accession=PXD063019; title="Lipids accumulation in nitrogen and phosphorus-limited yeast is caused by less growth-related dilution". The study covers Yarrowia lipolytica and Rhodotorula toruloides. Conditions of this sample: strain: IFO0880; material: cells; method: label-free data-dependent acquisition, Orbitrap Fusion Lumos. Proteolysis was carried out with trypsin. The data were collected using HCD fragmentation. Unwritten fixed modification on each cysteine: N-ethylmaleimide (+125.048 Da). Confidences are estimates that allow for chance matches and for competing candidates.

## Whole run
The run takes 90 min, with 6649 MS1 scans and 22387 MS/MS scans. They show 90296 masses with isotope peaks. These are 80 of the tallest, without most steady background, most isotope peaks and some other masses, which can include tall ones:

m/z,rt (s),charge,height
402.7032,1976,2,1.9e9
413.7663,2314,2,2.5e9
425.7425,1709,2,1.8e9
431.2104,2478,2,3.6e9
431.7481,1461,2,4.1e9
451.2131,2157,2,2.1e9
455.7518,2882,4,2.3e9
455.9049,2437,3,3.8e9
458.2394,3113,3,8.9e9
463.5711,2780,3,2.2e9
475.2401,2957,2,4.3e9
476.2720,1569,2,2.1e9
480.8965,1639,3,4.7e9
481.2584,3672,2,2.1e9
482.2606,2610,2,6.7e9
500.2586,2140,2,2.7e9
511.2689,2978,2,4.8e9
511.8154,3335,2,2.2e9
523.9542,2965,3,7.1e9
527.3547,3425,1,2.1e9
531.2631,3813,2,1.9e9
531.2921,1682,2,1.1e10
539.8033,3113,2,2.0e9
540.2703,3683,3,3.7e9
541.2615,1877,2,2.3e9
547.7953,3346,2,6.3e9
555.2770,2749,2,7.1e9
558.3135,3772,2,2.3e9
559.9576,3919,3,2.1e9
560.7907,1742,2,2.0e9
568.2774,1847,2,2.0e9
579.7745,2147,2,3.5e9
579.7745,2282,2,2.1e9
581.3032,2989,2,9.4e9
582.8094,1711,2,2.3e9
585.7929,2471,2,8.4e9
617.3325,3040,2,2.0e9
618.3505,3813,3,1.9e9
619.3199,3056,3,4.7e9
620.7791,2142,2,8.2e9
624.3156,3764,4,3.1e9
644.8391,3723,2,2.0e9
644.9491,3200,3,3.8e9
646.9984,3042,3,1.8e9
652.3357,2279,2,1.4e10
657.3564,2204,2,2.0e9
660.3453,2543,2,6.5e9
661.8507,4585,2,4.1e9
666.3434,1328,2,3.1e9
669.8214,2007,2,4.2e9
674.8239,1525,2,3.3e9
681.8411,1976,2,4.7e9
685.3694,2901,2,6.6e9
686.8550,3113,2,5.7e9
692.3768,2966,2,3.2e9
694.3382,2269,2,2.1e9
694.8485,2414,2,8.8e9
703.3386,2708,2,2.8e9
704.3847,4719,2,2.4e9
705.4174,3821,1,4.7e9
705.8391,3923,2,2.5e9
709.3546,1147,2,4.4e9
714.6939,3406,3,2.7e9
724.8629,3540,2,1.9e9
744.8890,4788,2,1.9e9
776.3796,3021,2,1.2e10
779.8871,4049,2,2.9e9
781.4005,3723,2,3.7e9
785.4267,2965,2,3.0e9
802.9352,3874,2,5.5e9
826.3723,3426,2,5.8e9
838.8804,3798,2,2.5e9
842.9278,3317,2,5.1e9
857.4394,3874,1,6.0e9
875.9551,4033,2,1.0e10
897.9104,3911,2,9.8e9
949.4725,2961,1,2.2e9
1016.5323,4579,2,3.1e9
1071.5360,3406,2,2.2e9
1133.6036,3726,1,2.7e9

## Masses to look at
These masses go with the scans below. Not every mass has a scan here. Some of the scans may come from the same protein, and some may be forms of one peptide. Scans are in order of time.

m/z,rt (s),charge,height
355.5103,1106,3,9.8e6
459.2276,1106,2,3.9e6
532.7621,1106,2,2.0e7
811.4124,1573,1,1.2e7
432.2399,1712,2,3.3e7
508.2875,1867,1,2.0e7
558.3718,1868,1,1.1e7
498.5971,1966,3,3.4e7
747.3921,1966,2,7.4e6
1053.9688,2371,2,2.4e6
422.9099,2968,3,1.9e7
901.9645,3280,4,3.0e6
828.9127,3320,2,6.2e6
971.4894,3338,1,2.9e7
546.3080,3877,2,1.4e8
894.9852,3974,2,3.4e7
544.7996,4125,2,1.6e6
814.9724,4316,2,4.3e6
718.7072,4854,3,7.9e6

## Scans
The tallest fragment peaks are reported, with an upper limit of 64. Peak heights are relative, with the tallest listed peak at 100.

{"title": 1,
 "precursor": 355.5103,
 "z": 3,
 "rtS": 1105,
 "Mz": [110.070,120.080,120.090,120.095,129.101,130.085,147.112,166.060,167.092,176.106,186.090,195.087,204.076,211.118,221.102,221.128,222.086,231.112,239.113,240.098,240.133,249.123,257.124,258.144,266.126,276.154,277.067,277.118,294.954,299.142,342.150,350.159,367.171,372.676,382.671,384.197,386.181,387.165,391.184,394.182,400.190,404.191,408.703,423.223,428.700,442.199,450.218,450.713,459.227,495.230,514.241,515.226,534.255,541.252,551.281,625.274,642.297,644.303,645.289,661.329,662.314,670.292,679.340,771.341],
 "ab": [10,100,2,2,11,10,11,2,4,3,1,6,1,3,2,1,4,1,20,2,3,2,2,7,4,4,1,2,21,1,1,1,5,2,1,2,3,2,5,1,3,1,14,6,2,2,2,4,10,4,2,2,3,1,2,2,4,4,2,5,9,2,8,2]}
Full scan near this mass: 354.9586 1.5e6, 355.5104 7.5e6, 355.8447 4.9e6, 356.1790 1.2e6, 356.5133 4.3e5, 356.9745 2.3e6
Peak labels:
- 120.080: imm F
- 239.113: internal-TH
- 408.703: y6++
- 147.112: y1+
- 129.101: y1-H2O+
- 459.227: y7++
- 130.085: y1-NH3+
- 110.070: imm H
- 662.314: y5-NH3+
- 679.340: y5+
- 258.144: y2-H2O+
- 423.223: y3+
- 367.171: internal-THQ
- 661.329: y5-H2O+
- 450.713: y7-NH3++
- 495.230: internal-THQQ
- 276.154: y2+
- 642.297: b5+
- 266.126: internal-HQ
- 534.255: y4-NH3+
- 211.118: internal-TH-CO
- 386.181: b3+
- 400.190: y6-NH3++
- 221.102: internal-TH-H2O
- 249.123: b2+
- 277.118: internal-FE
- 551.281: y4+
- 257.124: internal-QQ
- 625.274: b5-NH3+
- 514.241: b4+
- 450.218: y7-H2O++
- 394.182: internal-HQQ
- 404.191: internal-QQF
- 541.252: internal-HQQF
- 231.112: b2-H2O+
- 221.128: a2+
Call: FTHQQFEK (0.99)
Protein: BY PROTMAP: gi|472583864|gb|EMS21480.1| Ras GTPase-activating protein [Rhodosporidium toruloides NP11] gi|647403649|emb|CDR49740.1| RHTO0S31e00562g1_1 [Rhodosporidium toruloides] (FGENESH: predicted gene_16.47, A0A0K3CRN1)

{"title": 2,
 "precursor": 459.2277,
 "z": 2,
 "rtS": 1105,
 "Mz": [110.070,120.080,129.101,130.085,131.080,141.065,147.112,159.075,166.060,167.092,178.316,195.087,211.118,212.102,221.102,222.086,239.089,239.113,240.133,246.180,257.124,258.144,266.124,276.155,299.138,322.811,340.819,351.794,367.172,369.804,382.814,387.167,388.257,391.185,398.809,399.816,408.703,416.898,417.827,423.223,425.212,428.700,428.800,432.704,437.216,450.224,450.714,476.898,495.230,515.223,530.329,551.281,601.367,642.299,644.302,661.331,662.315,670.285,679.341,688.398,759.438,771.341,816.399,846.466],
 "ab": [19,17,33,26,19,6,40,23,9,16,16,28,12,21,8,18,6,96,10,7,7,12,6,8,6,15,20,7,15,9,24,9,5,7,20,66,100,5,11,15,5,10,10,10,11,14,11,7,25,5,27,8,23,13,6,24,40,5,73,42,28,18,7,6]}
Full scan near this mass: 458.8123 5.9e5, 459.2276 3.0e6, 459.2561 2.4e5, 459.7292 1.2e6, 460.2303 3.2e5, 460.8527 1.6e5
Against scan 1, the neutral mass is about 147.07 Da lighter. The two peak together, so the shorter may have broken off the longer in the ion source. Shared peaks include scan 1's y1+, y2+, y3+, y4+, y5+ and y6++. Shifted by that mass: scan 1's b3+ to 239.113 (b2+ here), b4+ to 367.172 (b3+ here), b5+ to 495.230 (b4+ here).
Peak labels:
- 408.703: y6++
- 239.113: b2+
- 679.341: y5+
- 147.112: y1+
- 662.315: y5-NH3+
- 129.101: y1-H2O+
- 130.085: y1-NH3+
- 495.230: b4+
- 661.331: y5-H2O+
- 110.070: imm H
- 771.341: b6+
- 120.080: imm F
- 367.172: b3+
- 423.223: y3+
- 450.224: precursor-H2O++
- 642.299: b5+
- 258.144: y2-H2O+
- 211.118: a2+
- 450.714: precursor-NH3++
- 221.102: b2-H2O+
- 276.155: y2+
- 551.281: y4+
- 816.399: y6+
- 257.124: internal-QQ
- 266.124: internal-HQ
Call: THQQFEK (0.99)
Protein: BY PROTMAP: gi|472583864|gb|EMS21480.1| Ras GTPase-activating protein [Rhodosporidium toruloides NP11] gi|647403649|emb|CDR49740.1| RHTO0S31e00562g1_1 [Rhodosporidium toruloides] (FGENESH: predicted gene_16.47, A0A0K3CRN1)

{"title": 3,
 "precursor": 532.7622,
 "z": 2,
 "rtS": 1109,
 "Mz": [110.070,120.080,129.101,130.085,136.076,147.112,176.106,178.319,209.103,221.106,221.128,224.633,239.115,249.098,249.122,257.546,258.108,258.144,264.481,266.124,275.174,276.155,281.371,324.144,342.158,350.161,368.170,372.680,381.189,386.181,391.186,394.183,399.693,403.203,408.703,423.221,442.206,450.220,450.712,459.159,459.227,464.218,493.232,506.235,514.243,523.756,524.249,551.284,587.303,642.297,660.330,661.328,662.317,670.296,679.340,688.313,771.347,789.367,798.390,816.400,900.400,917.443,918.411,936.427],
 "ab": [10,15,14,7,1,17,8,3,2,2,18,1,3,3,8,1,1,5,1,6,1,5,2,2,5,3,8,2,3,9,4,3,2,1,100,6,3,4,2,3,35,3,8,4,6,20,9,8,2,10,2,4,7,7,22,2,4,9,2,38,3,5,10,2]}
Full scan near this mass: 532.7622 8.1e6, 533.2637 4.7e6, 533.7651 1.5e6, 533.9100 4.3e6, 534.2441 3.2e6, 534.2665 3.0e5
Same neutral mass as scan 1, at another charge and at about the same time. Shared peaks include that scan's b5+, y1+, y2+, y3+, y4+, y5+, y6++ and y7++.
Peak labels:
- 408.703: y6++
- 816.400: y6+
- 459.227: y7++
- 679.340: y5+
- 523.756: precursor-H2O++
- 221.128: a2+
- 147.112: y1+
- 120.080: imm F
- 129.101: y1-H2O+
- 642.297: b5+
- 110.070: imm H
- 918.411: b7+
- 386.181: b3+
- 524.249: precursor-NH3++
- 789.367: b6+
- 551.284: y4+
- 368.170: b3-H2O+
- 249.122: b2+
- 662.317: y5-NH3+
- 130.085: y1-NH3+
- 423.221: y3+
- 514.243: b4+
- 266.124: internal-HQ
- 917.443: y7+
- 276.155: y2+
- 258.144: y2-H2O+
- 661.328: y5-H2O+
- 450.220: y7-H2O++
- 771.347: b6-H2O+
- 239.115: internal-TH
- 900.400: b7-H2O+
- 394.183: internal-HQQ
- 798.390: y6-H2O+
- 399.693: y6-H2O++
Call: FTHQQFEK (0.99)
Protein: BY PROTMAP: gi|472583864|gb|EMS21480.1| Ras GTPase-activating protein [Rhodosporidium toruloides NP11] gi|647403649|emb|CDR49740.1| RHTO0S31e00562g1_1 [Rhodosporidium toruloides] (FGENESH: predicted gene_16.47, A0A0K3CRN1)

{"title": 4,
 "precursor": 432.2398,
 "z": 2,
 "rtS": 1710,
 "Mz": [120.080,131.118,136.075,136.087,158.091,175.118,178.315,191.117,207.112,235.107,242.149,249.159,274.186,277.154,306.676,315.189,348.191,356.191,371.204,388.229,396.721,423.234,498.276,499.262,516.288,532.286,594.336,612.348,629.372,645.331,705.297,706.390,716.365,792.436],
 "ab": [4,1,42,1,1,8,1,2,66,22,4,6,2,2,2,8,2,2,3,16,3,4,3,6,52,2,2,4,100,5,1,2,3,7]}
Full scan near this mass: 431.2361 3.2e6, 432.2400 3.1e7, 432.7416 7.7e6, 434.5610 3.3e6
Peak labels:
- 629.372: y5+
- 207.112: a2+
- 516.288: y4+
- 136.075: imm Y
- 235.107: b2+
- 388.229: y3+
- 315.189: y5++
- 175.118: y1+
- 792.436: y6+
- 499.262: y4-NH3+
- 249.159: internal-YL-CO
- 423.234: precursor-H2O++
- 612.348: y5-NH3+
- 242.149: internal-LQ
- 371.204: y3-NH3+
- 396.721: y6++
- 498.276: y4-H2O+
- 274.186: y2+
- 306.676: y5-NH3++
- 277.154: internal-YL
- 348.191: b3+
- 356.191: internal-LQN
- 158.091: y1-NH3+
Call: AYLQNVR (0.99)
Protein: BY PROTMAP: gi|472583864|gb|EMS21480.1| Ras GTPase-activating protein [Rhodosporidium toruloides NP11] gi|647403649|emb|CDR49740.1| RHTO0S31e00562g1_1 [Rhodosporidium toruloides] (FGENESH: predicted gene_16.47, A0A0K3CRN1)

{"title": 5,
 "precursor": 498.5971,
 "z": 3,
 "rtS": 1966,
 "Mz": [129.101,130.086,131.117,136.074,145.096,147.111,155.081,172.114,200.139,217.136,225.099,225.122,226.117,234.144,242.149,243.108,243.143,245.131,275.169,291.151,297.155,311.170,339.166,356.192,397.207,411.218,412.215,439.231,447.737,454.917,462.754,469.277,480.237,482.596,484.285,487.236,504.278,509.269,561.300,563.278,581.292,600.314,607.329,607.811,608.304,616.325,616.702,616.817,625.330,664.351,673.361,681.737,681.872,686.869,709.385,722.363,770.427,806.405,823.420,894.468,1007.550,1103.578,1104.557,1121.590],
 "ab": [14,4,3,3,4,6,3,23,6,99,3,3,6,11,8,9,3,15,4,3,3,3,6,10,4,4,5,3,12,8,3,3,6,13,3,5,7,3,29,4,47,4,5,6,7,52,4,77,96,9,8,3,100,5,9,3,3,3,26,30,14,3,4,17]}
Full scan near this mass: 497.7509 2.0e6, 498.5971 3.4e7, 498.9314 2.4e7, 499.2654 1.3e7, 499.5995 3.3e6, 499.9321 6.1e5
Peak labels:
- 681.872: y12++
- 217.136: a2+
- 625.330: y11++
- 616.817: y11-NH3++
- 616.325: y11-H2O++
- 581.292: y5+
- 894.468: y8+
- 561.300: y10++
- 823.420: y7+
- 1121.590: y10+
- 245.131: b2+
- 129.101: y1-H2O+
- 1007.550: y9+
- 447.737: y8++
- 234.144: y2+
- 356.192: internal-LQN
- 709.385: y6+
- 243.108: internal-QN
- 454.917: y12+++
- 242.149: internal-LQ
- 673.361: y12-NH3++
- 504.278: y9++
- 147.111: y1+
- 412.215: y7++
- 487.236: b4+
- 397.207: y3+
- 130.086: y1-NH3+
- 600.314: b5+
- 1104.557: y10-NH3+
- 563.278: y5-H2O+
- 291.151: y5++
- 806.405: y7-NH3+
- 136.074: imm Y
- 469.277: internal-LQNL
- 1103.578: y10-H2O+
- 243.143: internal-NK
Call: MLQNLANKPSYSK (0.99)
Protein: BY PROTMAP: gi|472583864|gb|EMS21480.1| Ras GTPase-activating protein [Rhodosporidium toruloides NP11] gi|647403649|emb|CDR49740.1| RHTO0S31e00562g1_1 [Rhodosporidium toruloides] (FGENESH: predicted gene_16.47, A0A0K3CRN1)

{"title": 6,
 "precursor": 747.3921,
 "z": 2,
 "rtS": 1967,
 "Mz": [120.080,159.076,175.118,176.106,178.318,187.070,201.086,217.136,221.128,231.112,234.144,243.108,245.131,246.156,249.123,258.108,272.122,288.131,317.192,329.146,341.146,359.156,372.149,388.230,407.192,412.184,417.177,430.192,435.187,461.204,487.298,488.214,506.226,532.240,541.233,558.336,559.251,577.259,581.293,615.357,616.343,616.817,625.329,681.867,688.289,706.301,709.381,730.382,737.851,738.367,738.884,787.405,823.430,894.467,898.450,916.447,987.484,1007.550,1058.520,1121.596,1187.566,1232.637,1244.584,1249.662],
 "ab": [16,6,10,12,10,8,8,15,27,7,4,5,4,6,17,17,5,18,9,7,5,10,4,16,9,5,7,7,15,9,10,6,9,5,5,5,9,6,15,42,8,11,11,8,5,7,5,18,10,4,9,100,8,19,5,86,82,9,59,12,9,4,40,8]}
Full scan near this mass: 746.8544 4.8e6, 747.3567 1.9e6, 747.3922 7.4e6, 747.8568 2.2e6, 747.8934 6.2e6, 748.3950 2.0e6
The same neutral mass as scan 5, in a different charge state and at about the same time. The peaks in common include that scan's y5+, y6+, y7+, y8+, y9+, y10+, y11++ and y12++.
Peak labels:
- 894.467: y8+
- 217.136: a2+
- 581.293: y5+
- 1121.596: y10+
- 625.329: y11++
- 616.817: y11-NH3++
- 1007.550: y9+
- 738.884: precursor-NH3++
- 823.430: y7+
- 681.867: y12++
- 1249.662: y11+
- 709.381: y6+
- 234.144: y2+
- 245.131: b2+
- 1232.637: y11-NH3+
Call: MLQNLANKPSYSK (0.99)
Protein: BY PROTMAP: gi|472583864|gb|EMS21480.1| Ras GTPase-activating protein [Rhodosporidium toruloides NP11] gi|647403649|emb|CDR49740.1| RHTO0S31e00562g1_1 [Rhodosporidium toruloides] (FGENESH: predicted gene_16.47, A0A0K3CRN1)
Likely interfering peptide: FTGEAAEGDGAVAAAR, 2+, precursor 746.85. Ions: y1+ 175.118, y2+ 246.156, b2+ 249.123, y3+ 317.192, y4+ 388.230, b4+ 435.187, y5+ 487.298, b5+ 506.226, y6+ 558.336, b6+ 577.259, y7+ 615.357, b7+ 706.301, y8+ 730.382, y9+ 787.405, y10+ 916.447, y11+ 987.484, y12+ 1058.520, y13+ 1187.566, y14+ 1244.584

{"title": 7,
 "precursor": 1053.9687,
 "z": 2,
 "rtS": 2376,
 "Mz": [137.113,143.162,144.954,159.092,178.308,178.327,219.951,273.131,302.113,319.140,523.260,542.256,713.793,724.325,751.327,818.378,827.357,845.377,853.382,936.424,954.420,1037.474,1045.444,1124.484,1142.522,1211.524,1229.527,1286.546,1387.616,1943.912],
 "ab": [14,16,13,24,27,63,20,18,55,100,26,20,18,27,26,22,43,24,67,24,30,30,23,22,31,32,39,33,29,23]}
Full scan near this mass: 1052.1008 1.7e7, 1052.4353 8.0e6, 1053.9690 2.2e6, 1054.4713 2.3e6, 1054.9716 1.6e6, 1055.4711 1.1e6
Peak labels:
- 319.140: y2+
- 853.382: b8+
- 302.113: y2-NH3+
- 1229.527: b12+
- 1286.546: b13+
- 1211.524: b12-H2O+
- 1142.522: b11+
- 954.420: b9+
- 1037.474: b10-H2O+
- 1387.616: b14+
- 724.325: b7+
- 523.260: b5+
- 751.327: b16++
- 845.377: b18++
- 936.424: b9-H2O+
- 159.092: imm W
- 1045.444: precursor-NH3++
- 1124.484: b11-H2O+
Call: LASHNSNETTSSGTGGTSVNW (0.99)
Protein: histidine kinase (FGENESH: predicted gene_7.419, A0A0K3CGS6)

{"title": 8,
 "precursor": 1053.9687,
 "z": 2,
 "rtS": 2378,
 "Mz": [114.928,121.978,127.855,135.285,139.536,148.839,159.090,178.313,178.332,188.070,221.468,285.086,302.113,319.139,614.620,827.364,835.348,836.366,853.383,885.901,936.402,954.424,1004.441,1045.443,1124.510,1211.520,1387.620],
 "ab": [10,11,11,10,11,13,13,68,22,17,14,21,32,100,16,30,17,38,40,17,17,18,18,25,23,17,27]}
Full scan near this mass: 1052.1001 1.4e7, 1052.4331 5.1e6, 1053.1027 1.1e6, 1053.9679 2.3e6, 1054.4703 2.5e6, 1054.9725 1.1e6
Same precursor as scan 7 and at about the same time. The peaks in common include that scan's b8+, b9+, b14+ and y2+.
Peak labels:
- 319.139: y2+
- 853.383: b8+
- 836.366: b8-NH3+
- 302.113: y2-NH3+
- 1387.620: b14+
- 1045.443: precursor-NH3++
- 1124.510: b11-H2O+
- 954.424: b9+
- 936.402: b9-H2O+
- 1211.520: b12-H2O+
- 885.901: b19-H2O++
- 159.090: imm W
Call: LASHNSNETTSSGTGGTSVNW (0.60); or another sequence or form (0.40)
Protein: histidine kinase (FGENESH: predicted gene_7.419, A0A0K3CGS6), if the peptide is right

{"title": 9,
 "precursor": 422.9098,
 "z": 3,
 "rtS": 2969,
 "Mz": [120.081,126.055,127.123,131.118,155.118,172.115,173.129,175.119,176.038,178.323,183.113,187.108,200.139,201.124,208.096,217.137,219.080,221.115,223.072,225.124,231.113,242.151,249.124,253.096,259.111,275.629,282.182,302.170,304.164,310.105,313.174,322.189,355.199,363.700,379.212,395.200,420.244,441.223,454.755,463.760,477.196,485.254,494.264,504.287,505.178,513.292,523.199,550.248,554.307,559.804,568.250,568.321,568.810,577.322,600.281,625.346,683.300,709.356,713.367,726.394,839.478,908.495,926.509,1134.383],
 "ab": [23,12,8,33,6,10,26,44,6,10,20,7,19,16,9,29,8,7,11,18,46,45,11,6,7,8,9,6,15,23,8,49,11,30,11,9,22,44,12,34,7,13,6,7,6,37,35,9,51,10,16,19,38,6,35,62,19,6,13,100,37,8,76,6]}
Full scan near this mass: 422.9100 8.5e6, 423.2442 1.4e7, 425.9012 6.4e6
Peak labels:
- 726.394: y6+
- 926.509: y8+
- 625.346: y5+
- 554.307: y4+
- 322.189: internal-ALH
- 242.151: b2+
- 175.119: y1+
- 441.223: y3+
- 568.810: y10-NH3++
- 839.478: y7+
- 513.292: y9++
- 463.760: y8++
- 363.700: y6++
- 173.129: internal-SL-CO
- 420.244: y7++
- 183.113: internal-SL-H2O
- 568.321: y10-H2O++
- 225.124: b2-NH3+
- 201.124: internal-SL
- 304.164: y2+
- 454.755: y8-H2O++
- 313.174: y5++
- 908.495: y8-H2O+
- 187.108: internal-VS
- 221.115: y3++
- 504.287: y9-H2O++
- 577.322: y10++
- 302.170: internal-SLT
Call: IQVSLTALHER (0.99)
Protein: FGENESH: predicted gene_5.623 protein (FGENESH: predicted gene_5.623, A0A0K3CF63)

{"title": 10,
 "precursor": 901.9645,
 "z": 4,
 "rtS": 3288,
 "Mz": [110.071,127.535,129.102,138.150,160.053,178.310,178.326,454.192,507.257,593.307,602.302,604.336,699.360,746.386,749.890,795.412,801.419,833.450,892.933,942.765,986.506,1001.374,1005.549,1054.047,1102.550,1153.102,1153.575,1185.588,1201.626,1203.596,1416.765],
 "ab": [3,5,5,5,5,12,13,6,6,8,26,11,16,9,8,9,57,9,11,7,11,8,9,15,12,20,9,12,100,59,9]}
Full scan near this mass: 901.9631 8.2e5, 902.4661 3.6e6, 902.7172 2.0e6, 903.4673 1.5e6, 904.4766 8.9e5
Peak labels:
- 1201.626: y23++
- 1203.596: b11+
- 801.419: y23+++
- 602.302: b11++
- 1153.102: y22++
- 699.360: b13++
- 1054.047: y20++
- 1185.588: b11-H2O+
- 1102.550: b10+
- 604.336: y5+
- 1153.575: b33+++
- 746.386: b6+
- 1005.549: y10+
- 833.450: y8+
- 1416.765: y14+
- 749.890: b14++
- 593.307: b11-H2O++
- 507.257: b9-H2O++
- 129.102: y1-H2O+
- 110.071: imm H
Call: LYRPESPTSATPPTPQQVHTPSQVTATGAPVFNK (0.90)
Protein: FGENESH: predicted gene_2.432 protein (FGENESH: predicted gene_2.432, A0A0K3C9S6)

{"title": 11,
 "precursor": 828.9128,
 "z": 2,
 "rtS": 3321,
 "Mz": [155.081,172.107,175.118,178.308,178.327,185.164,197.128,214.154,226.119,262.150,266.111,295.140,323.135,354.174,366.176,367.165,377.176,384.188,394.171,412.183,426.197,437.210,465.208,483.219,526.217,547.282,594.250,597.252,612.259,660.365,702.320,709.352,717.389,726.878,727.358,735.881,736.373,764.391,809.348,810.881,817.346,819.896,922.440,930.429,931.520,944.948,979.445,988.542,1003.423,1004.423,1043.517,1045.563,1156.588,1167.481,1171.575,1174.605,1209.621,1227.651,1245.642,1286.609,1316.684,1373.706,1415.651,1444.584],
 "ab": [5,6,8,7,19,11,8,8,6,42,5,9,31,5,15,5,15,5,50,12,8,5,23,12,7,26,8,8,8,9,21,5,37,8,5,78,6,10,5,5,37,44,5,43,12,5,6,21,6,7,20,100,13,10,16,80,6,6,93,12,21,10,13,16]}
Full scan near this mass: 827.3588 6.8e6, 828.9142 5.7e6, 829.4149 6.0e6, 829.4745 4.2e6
Peak labels:
- 1045.563: y11+
- 1245.642: y13+
- 1174.605: y12+
- 735.881: y16++
- 394.171: b5-H2O+
- 262.150: y2+
- 717.389: y7+
- 323.135: b4-H2O+
- 547.282: y5+
- 465.208: b6-H2O+
- 988.542: y10+
- 1316.684: y14+
- 377.176: y3+
- 1156.588: y12-H2O+
- 412.183: b5+
- 931.520: y9+
- 483.219: b6+
- 764.391: y17++
- 1373.706: y15+
- 660.365: y6+
- 594.250: b7-H2O+
- 612.259: b7+
- 175.118: y1+
- 726.878: y16-H2O++
- 426.197: internal-PGAAE
- 226.119: internal-PGA
- 979.445: b12-H2O+
- 266.111: b3-H2O+
- 809.348: b10-H2O+
- 384.188: a5+
- 155.081: internal-GP
Call: EGPGAAEGGTLGLGIDSR (0.99)
Protein: histidine kinase (FGENESH: predicted gene_7.419, A0A0K3CGS6)

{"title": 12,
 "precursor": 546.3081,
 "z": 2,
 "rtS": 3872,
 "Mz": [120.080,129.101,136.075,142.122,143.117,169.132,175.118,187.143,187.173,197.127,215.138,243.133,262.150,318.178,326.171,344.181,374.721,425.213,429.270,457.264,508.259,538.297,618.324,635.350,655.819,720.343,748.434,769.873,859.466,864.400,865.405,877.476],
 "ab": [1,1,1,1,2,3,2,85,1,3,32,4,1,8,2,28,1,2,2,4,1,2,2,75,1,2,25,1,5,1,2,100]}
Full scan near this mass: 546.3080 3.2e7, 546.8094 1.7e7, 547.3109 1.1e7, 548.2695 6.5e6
Peak labels:
- 877.476: y7+
- 187.143: a2+
- 635.350: y5+
- 215.138: b2+
- 344.181: b3+
- 748.434: y6+
- 318.178: y5++
- 859.466: y7-H2O+
- 457.264: b4+
- 243.133: internal-IE
- 197.127: b2-H2O+
- 425.213: y3+
- 618.324: y5-NH3+
- 326.171: b3-H2O+
- 538.297: y4+
- 175.118: y1+
- 429.270: a4+
- 374.721: y6++
- 136.075: imm Y
- 262.150: y2+
Call: TIELPLYSR (0.99)
Protein: BY PROTMAP: gi|472583864|gb|EMS21480.1| Ras GTPase-activating protein [Rhodosporidium toruloides NP11] gi|647403649|emb|CDR49740.1| RHTO0S31e00562g1_1 [Rhodosporidium toruloides] (FGENESH: predicted gene_16.47, A0A0K3CRN1)

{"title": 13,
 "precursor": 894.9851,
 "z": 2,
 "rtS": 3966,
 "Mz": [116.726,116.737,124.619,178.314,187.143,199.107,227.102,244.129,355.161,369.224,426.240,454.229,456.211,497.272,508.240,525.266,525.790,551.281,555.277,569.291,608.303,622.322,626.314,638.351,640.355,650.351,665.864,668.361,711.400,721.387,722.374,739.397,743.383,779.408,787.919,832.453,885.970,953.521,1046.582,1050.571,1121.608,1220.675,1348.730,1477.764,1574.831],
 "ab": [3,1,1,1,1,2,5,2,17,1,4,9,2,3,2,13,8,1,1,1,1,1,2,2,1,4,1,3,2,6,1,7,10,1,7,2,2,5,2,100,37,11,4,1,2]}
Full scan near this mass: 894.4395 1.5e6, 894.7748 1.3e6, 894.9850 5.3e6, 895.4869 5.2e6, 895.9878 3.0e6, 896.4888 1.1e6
Peak labels:
- 1050.571: y10+
- 1121.608: y11+
- 355.161: internal-PEQ
- 525.266: internal-PEQVA
- 1220.675: y12+
- 743.383: y7+
- 454.229: internal-PEQV
- 525.790: y10++
- 787.919: y15++
- 739.397: b7+
- 721.387: b7-H2O+
- 953.521: y9+
- 227.102: internal-PE
- 1348.730: y13+
- 650.351: b6-H2O+
- 668.361: b6+
- 456.211: internal-TPEQ
- 1574.831: y15+
- 199.107: internal-TP
- 711.400: a7+
- 1046.582: b10+
- 569.291: b5+
- 551.281: b5-H2O+
- 722.374: b7-NH3+
- 622.322: internal-PEQVAP
- 369.224: y3+
- 779.408: y15-NH3++
- 187.143: a2+
Call: LTPEQVAPPLPGYGPPR (0.99)
Protein: a variant or close relative of FGENESH: predicted gene_5.623 protein (FGENESH: predicted gene_5.623, A0A0K3CF63)

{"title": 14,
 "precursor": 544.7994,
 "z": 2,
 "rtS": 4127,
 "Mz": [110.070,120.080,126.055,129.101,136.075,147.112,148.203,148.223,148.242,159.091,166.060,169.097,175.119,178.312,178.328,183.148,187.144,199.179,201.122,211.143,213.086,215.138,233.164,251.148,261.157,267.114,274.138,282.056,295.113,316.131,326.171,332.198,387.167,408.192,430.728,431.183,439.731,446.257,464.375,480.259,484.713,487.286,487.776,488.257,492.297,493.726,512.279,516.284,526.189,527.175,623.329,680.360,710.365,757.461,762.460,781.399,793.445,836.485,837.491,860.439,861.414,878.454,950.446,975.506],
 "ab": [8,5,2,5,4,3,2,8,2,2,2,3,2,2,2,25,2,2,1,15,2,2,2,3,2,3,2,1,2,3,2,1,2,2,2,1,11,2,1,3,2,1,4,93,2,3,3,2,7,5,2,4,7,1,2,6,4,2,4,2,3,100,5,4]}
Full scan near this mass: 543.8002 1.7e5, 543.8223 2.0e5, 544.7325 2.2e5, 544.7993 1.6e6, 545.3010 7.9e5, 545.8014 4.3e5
Peak labels:
- 878.454: y8+
- 488.257: y9++
- 183.148: a2+
- 211.143: b2+
- 439.731: y8++
- 710.365: y6+
- 781.399: y7+
- 120.080: imm F
- 975.506: y9+
- 169.097: internal-PA
- 175.119: y1+
- 387.167: internal-PASM
- 492.297: y4+
- 623.329: y5+
- 261.157: internal-LF
- 430.728: y8-H2O++
- 860.439: y8-H2O+
- 233.164: internal-LF-CO
Call: LPPASMLFGR (0.99)
Protein: histidine kinase (FGENESH: predicted gene_7.419, A0A0K3CGS6)

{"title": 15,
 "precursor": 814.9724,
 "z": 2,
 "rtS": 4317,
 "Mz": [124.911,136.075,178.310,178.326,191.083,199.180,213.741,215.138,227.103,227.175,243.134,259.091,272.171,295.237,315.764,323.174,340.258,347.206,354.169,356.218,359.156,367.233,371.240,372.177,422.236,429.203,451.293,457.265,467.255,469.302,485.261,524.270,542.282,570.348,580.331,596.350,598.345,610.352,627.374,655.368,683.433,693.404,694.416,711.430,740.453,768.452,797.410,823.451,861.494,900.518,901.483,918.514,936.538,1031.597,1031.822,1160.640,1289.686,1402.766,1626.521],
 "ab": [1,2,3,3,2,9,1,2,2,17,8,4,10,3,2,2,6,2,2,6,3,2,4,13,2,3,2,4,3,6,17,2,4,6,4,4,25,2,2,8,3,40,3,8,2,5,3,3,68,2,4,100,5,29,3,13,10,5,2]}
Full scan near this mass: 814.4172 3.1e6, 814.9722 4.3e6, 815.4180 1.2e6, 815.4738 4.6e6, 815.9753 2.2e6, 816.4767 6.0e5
Peak labels:
- 918.514: y9+
- 861.494: y8+
- 693.404: y6+
- 1031.597: y10+
- 598.345: b5+
- 485.261: internal-LLEE
- 227.175: b2+
- 1160.640: y11+
- 372.177: internal-LEE
- 272.171: y2+
- 1289.686: y12+
- 199.180: a2+
- 243.134: internal-LE
- 711.430: b6+
- 469.302: b4+
- 356.218: internal-LLE
- 570.348: a5+
- 340.258: b3+
- 768.452: b7+
- 1402.766: y13+
- 936.538: b9+
- 371.240: y3+
- 596.350: y5+
- 259.091: internal-EE
- 580.331: b5-H2O+
- 901.483: y9-NH3+
- 683.433: a6+
- 215.138: internal-LE-CO
- 740.453: a7+
- 354.169: internal-LEE-H2O
- 451.293: b4-H2O+
Call: ILLEELGPAPPQVPR (0.50); or ILLEEIGPAPPQVPR (0.50)
Protein: BY PROTMAP: gi|472583864|gb|EMS21480.1| Ras GTPase-activating protein [Rhodosporidium toruloides NP11] gi|647403649|emb|CDR49740.1| RHTO0S31e00562g1_1 [Rhodosporidium toruloides] (FGENESH: predicted gene_16.47, A0A0K3CRN1)

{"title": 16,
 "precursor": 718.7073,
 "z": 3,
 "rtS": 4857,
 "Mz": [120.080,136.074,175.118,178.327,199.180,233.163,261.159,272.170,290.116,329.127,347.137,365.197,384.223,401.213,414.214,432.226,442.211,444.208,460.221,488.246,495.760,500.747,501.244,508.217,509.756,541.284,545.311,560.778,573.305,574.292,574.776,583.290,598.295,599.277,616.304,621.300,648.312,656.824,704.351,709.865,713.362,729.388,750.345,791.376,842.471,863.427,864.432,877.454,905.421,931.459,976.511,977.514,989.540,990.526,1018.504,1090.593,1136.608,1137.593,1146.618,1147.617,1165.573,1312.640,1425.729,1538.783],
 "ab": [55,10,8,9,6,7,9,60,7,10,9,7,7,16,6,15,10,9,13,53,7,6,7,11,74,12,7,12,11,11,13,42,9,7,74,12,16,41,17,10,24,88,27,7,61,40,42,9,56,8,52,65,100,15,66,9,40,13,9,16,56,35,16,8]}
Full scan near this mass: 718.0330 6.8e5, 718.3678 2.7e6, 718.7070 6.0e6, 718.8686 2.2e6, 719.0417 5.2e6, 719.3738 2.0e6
Peak labels:
- 989.540: y8+
- 729.388: y6+
- 616.304: y5+
- 509.756: b8++
- 1018.504: b8+
- 842.471: y7+
- 272.170: y2+
- 905.421: b7+
- 1165.573: b9+
- 120.080: imm F
- 488.246: y4+
- 583.290: b9++
- 656.824: b10++
- 1136.608: y9+
- 1312.640: b10+
- 713.362: b11++
- 704.351: b5+
- 1425.729: b11+
- 648.312: b10-NH3++
- 401.213: y3+
- 574.776: b9-NH3++
- 541.284: b4+
- 136.074: imm Y
- 261.159: internal-LF
- 877.454: b14++
- 598.295: y5-H2O+
- 444.208: b7-H2O++
- 175.118: y1+
- 233.163: internal-LF-CO
- 791.376: b6+
- 599.277: y5-NH3+
- 365.197: y6++
- 501.244: b8-NH3++
- 500.747: b8-H2O++
Call: RQQQYSNLFFLLQSEPR (0.99)
Protein: BY PROTMAP: gi|472583864|gb|EMS21480.1| Ras GTPase-activating protein [Rhodosporidium toruloides NP11] gi|647403649|emb|CDR49740.1| RHTO0S31e00562g1_1 [Rhodosporidium toruloides] (FGENESH: predicted gene_16.47, A0A0K3CRN1)

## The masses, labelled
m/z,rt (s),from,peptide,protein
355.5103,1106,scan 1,FTHQQFEK,BY PROTMAP: gi|472583864|gb|EMS21480.1| Ras GTPase-activating protein [Rhodosporidium toruloides NP11] gi|647403649|emb|CDR49740.1| RHTO0S31e00562g1_1 [Rhodosporidium toruloides] (A0A0K3CRN1)
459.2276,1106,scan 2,THQQFEK,BY PROTMAP: gi|472583864|gb|EMS21480.1| Ras GTPase-activating protein [Rhodosporidium toruloides NP11] gi|647403649|emb|CDR49740.1| RHTO0S31e00562g1_1 [Rhodosporidium toruloides] (A0A0K3CRN1)
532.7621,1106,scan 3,FTHQQFEK,BY PROTMAP: gi|472583864|gb|EMS21480.1| Ras GTPase-activating protein [Rhodosporidium toruloides NP11] gi|647403649|emb|CDR49740.1| RHTO0S31e00562g1_1 [Rhodosporidium toruloides] (A0A0K3CRN1)
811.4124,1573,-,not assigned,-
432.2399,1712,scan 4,AYLQNVR,BY PROTMAP: gi|472583864|gb|EMS21480.1| Ras GTPase-activating protein [Rhodosporidium toruloides NP11] gi|647403649|emb|CDR49740.1| RHTO0S31e00562g1_1 [Rhodosporidium toruloides] (A0A0K3CRN1)
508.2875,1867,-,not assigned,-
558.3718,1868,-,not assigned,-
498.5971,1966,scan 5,MLQNLANKPSYSK,BY PROTMAP: gi|472583864|gb|EMS21480.1| Ras GTPase-activating protein [Rhodosporidium toruloides NP11] gi|647403649|emb|CDR49740.1| RHTO0S31e00562g1_1 [Rhodosporidium toruloides] (A0A0K3CRN1)
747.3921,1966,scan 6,MLQNLANKPSYSK,BY PROTMAP: gi|472583864|gb|EMS21480.1| Ras GTPase-activating protein [Rhodosporidium toruloides NP11] gi|647403649|emb|CDR49740.1| RHTO0S31e00562g1_1 [Rhodosporidium toruloides] (A0A0K3CRN1)
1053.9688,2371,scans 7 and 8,LASHNSNETTSSGTGGTSVNW,histidine kinase (A0A0K3CGS6)
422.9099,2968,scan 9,IQVSLTALHER,FGENESH: predicted gene_5.623 protein (A0A0K3CF63)
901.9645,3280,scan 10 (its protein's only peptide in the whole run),LYRPESPTSATPPTPQQVHTPSQVTATGAPVFNK,FGENESH: predicted gene_2.432 protein (A0A0K3C9S6) (rests on one peptide)
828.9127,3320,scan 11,EGPGAAEGGTLGLGIDSR,histidine kinase (A0A0K3CGS6)
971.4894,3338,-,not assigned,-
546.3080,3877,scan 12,TIELPLYSR,BY PROTMAP: gi|472583864|gb|EMS21480.1| Ras GTPase-activating protein [Rhodosporidium toruloides NP11] gi|647403649|emb|CDR49740.1| RHTO0S31e00562g1_1 [Rhodosporidium toruloides] (A0A0K3CRN1)
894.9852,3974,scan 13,LTPEQVAPPLPGYGPPR,a variant or close relative of FGENESH: predicted gene_5.623 protein (A0A0K3CF63)
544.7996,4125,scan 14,LPPASMLFGR,histidine kinase (A0A0K3CGS6)
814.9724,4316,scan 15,ILLEELGPAPPQVPR (I or L uncertain),BY PROTMAP: gi|472583864|gb|EMS21480.1| Ras GTPase-activating protein [Rhodosporidium toruloides NP11] gi|647403649|emb|CDR49740.1| RHTO0S31e00562g1_1 [Rhodosporidium toruloides] (A0A0K3CRN1)
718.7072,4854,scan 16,RQQQYSNLFFLLQSEPR,BY PROTMAP: gi|472583864|gb|EMS21480.1| Ras GTPase-activating protein [Rhodosporidium toruloides NP11] gi|647403649|emb|CDR49740.1| RHTO0S31e00562g1_1 [Rhodosporidium toruloides] (A0A0K3CRN1)

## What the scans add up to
- Scans 1, 2, 3, 4, 5, 6, 12, 15 and 16: 7 peptides of BY PROTMAP: gi|472583864|gb|EMS21480.1| Ras GTPase-activating protein [Rhodosporidium toruloides NP11] gi|647403649|emb|CDR49740.1| RHTO0S31e00562g1_1 [Rhodosporidium toruloides] (FGENESH: predicted gene_16.47, A0A0K3CRN1). These scans cover residues 113-129, 374-386, 467-481, 486-494, 636-642 and 677-684 of its 771 residues.
- Scans 7, 11 and 14: 3 peptides of histidine kinase (FGENESH: predicted gene_7.419, A0A0K3CGS6). These scans cover residues 56-73, 159-179 and 569-578 of its 2650 residues. Scan 8 may belong here too.
- Scans 9 and 13: 2 peptides of FGENESH: predicted gene_5.623 protein (FGENESH: predicted gene_5.623, A0A0K3CF63) or of its close relatives.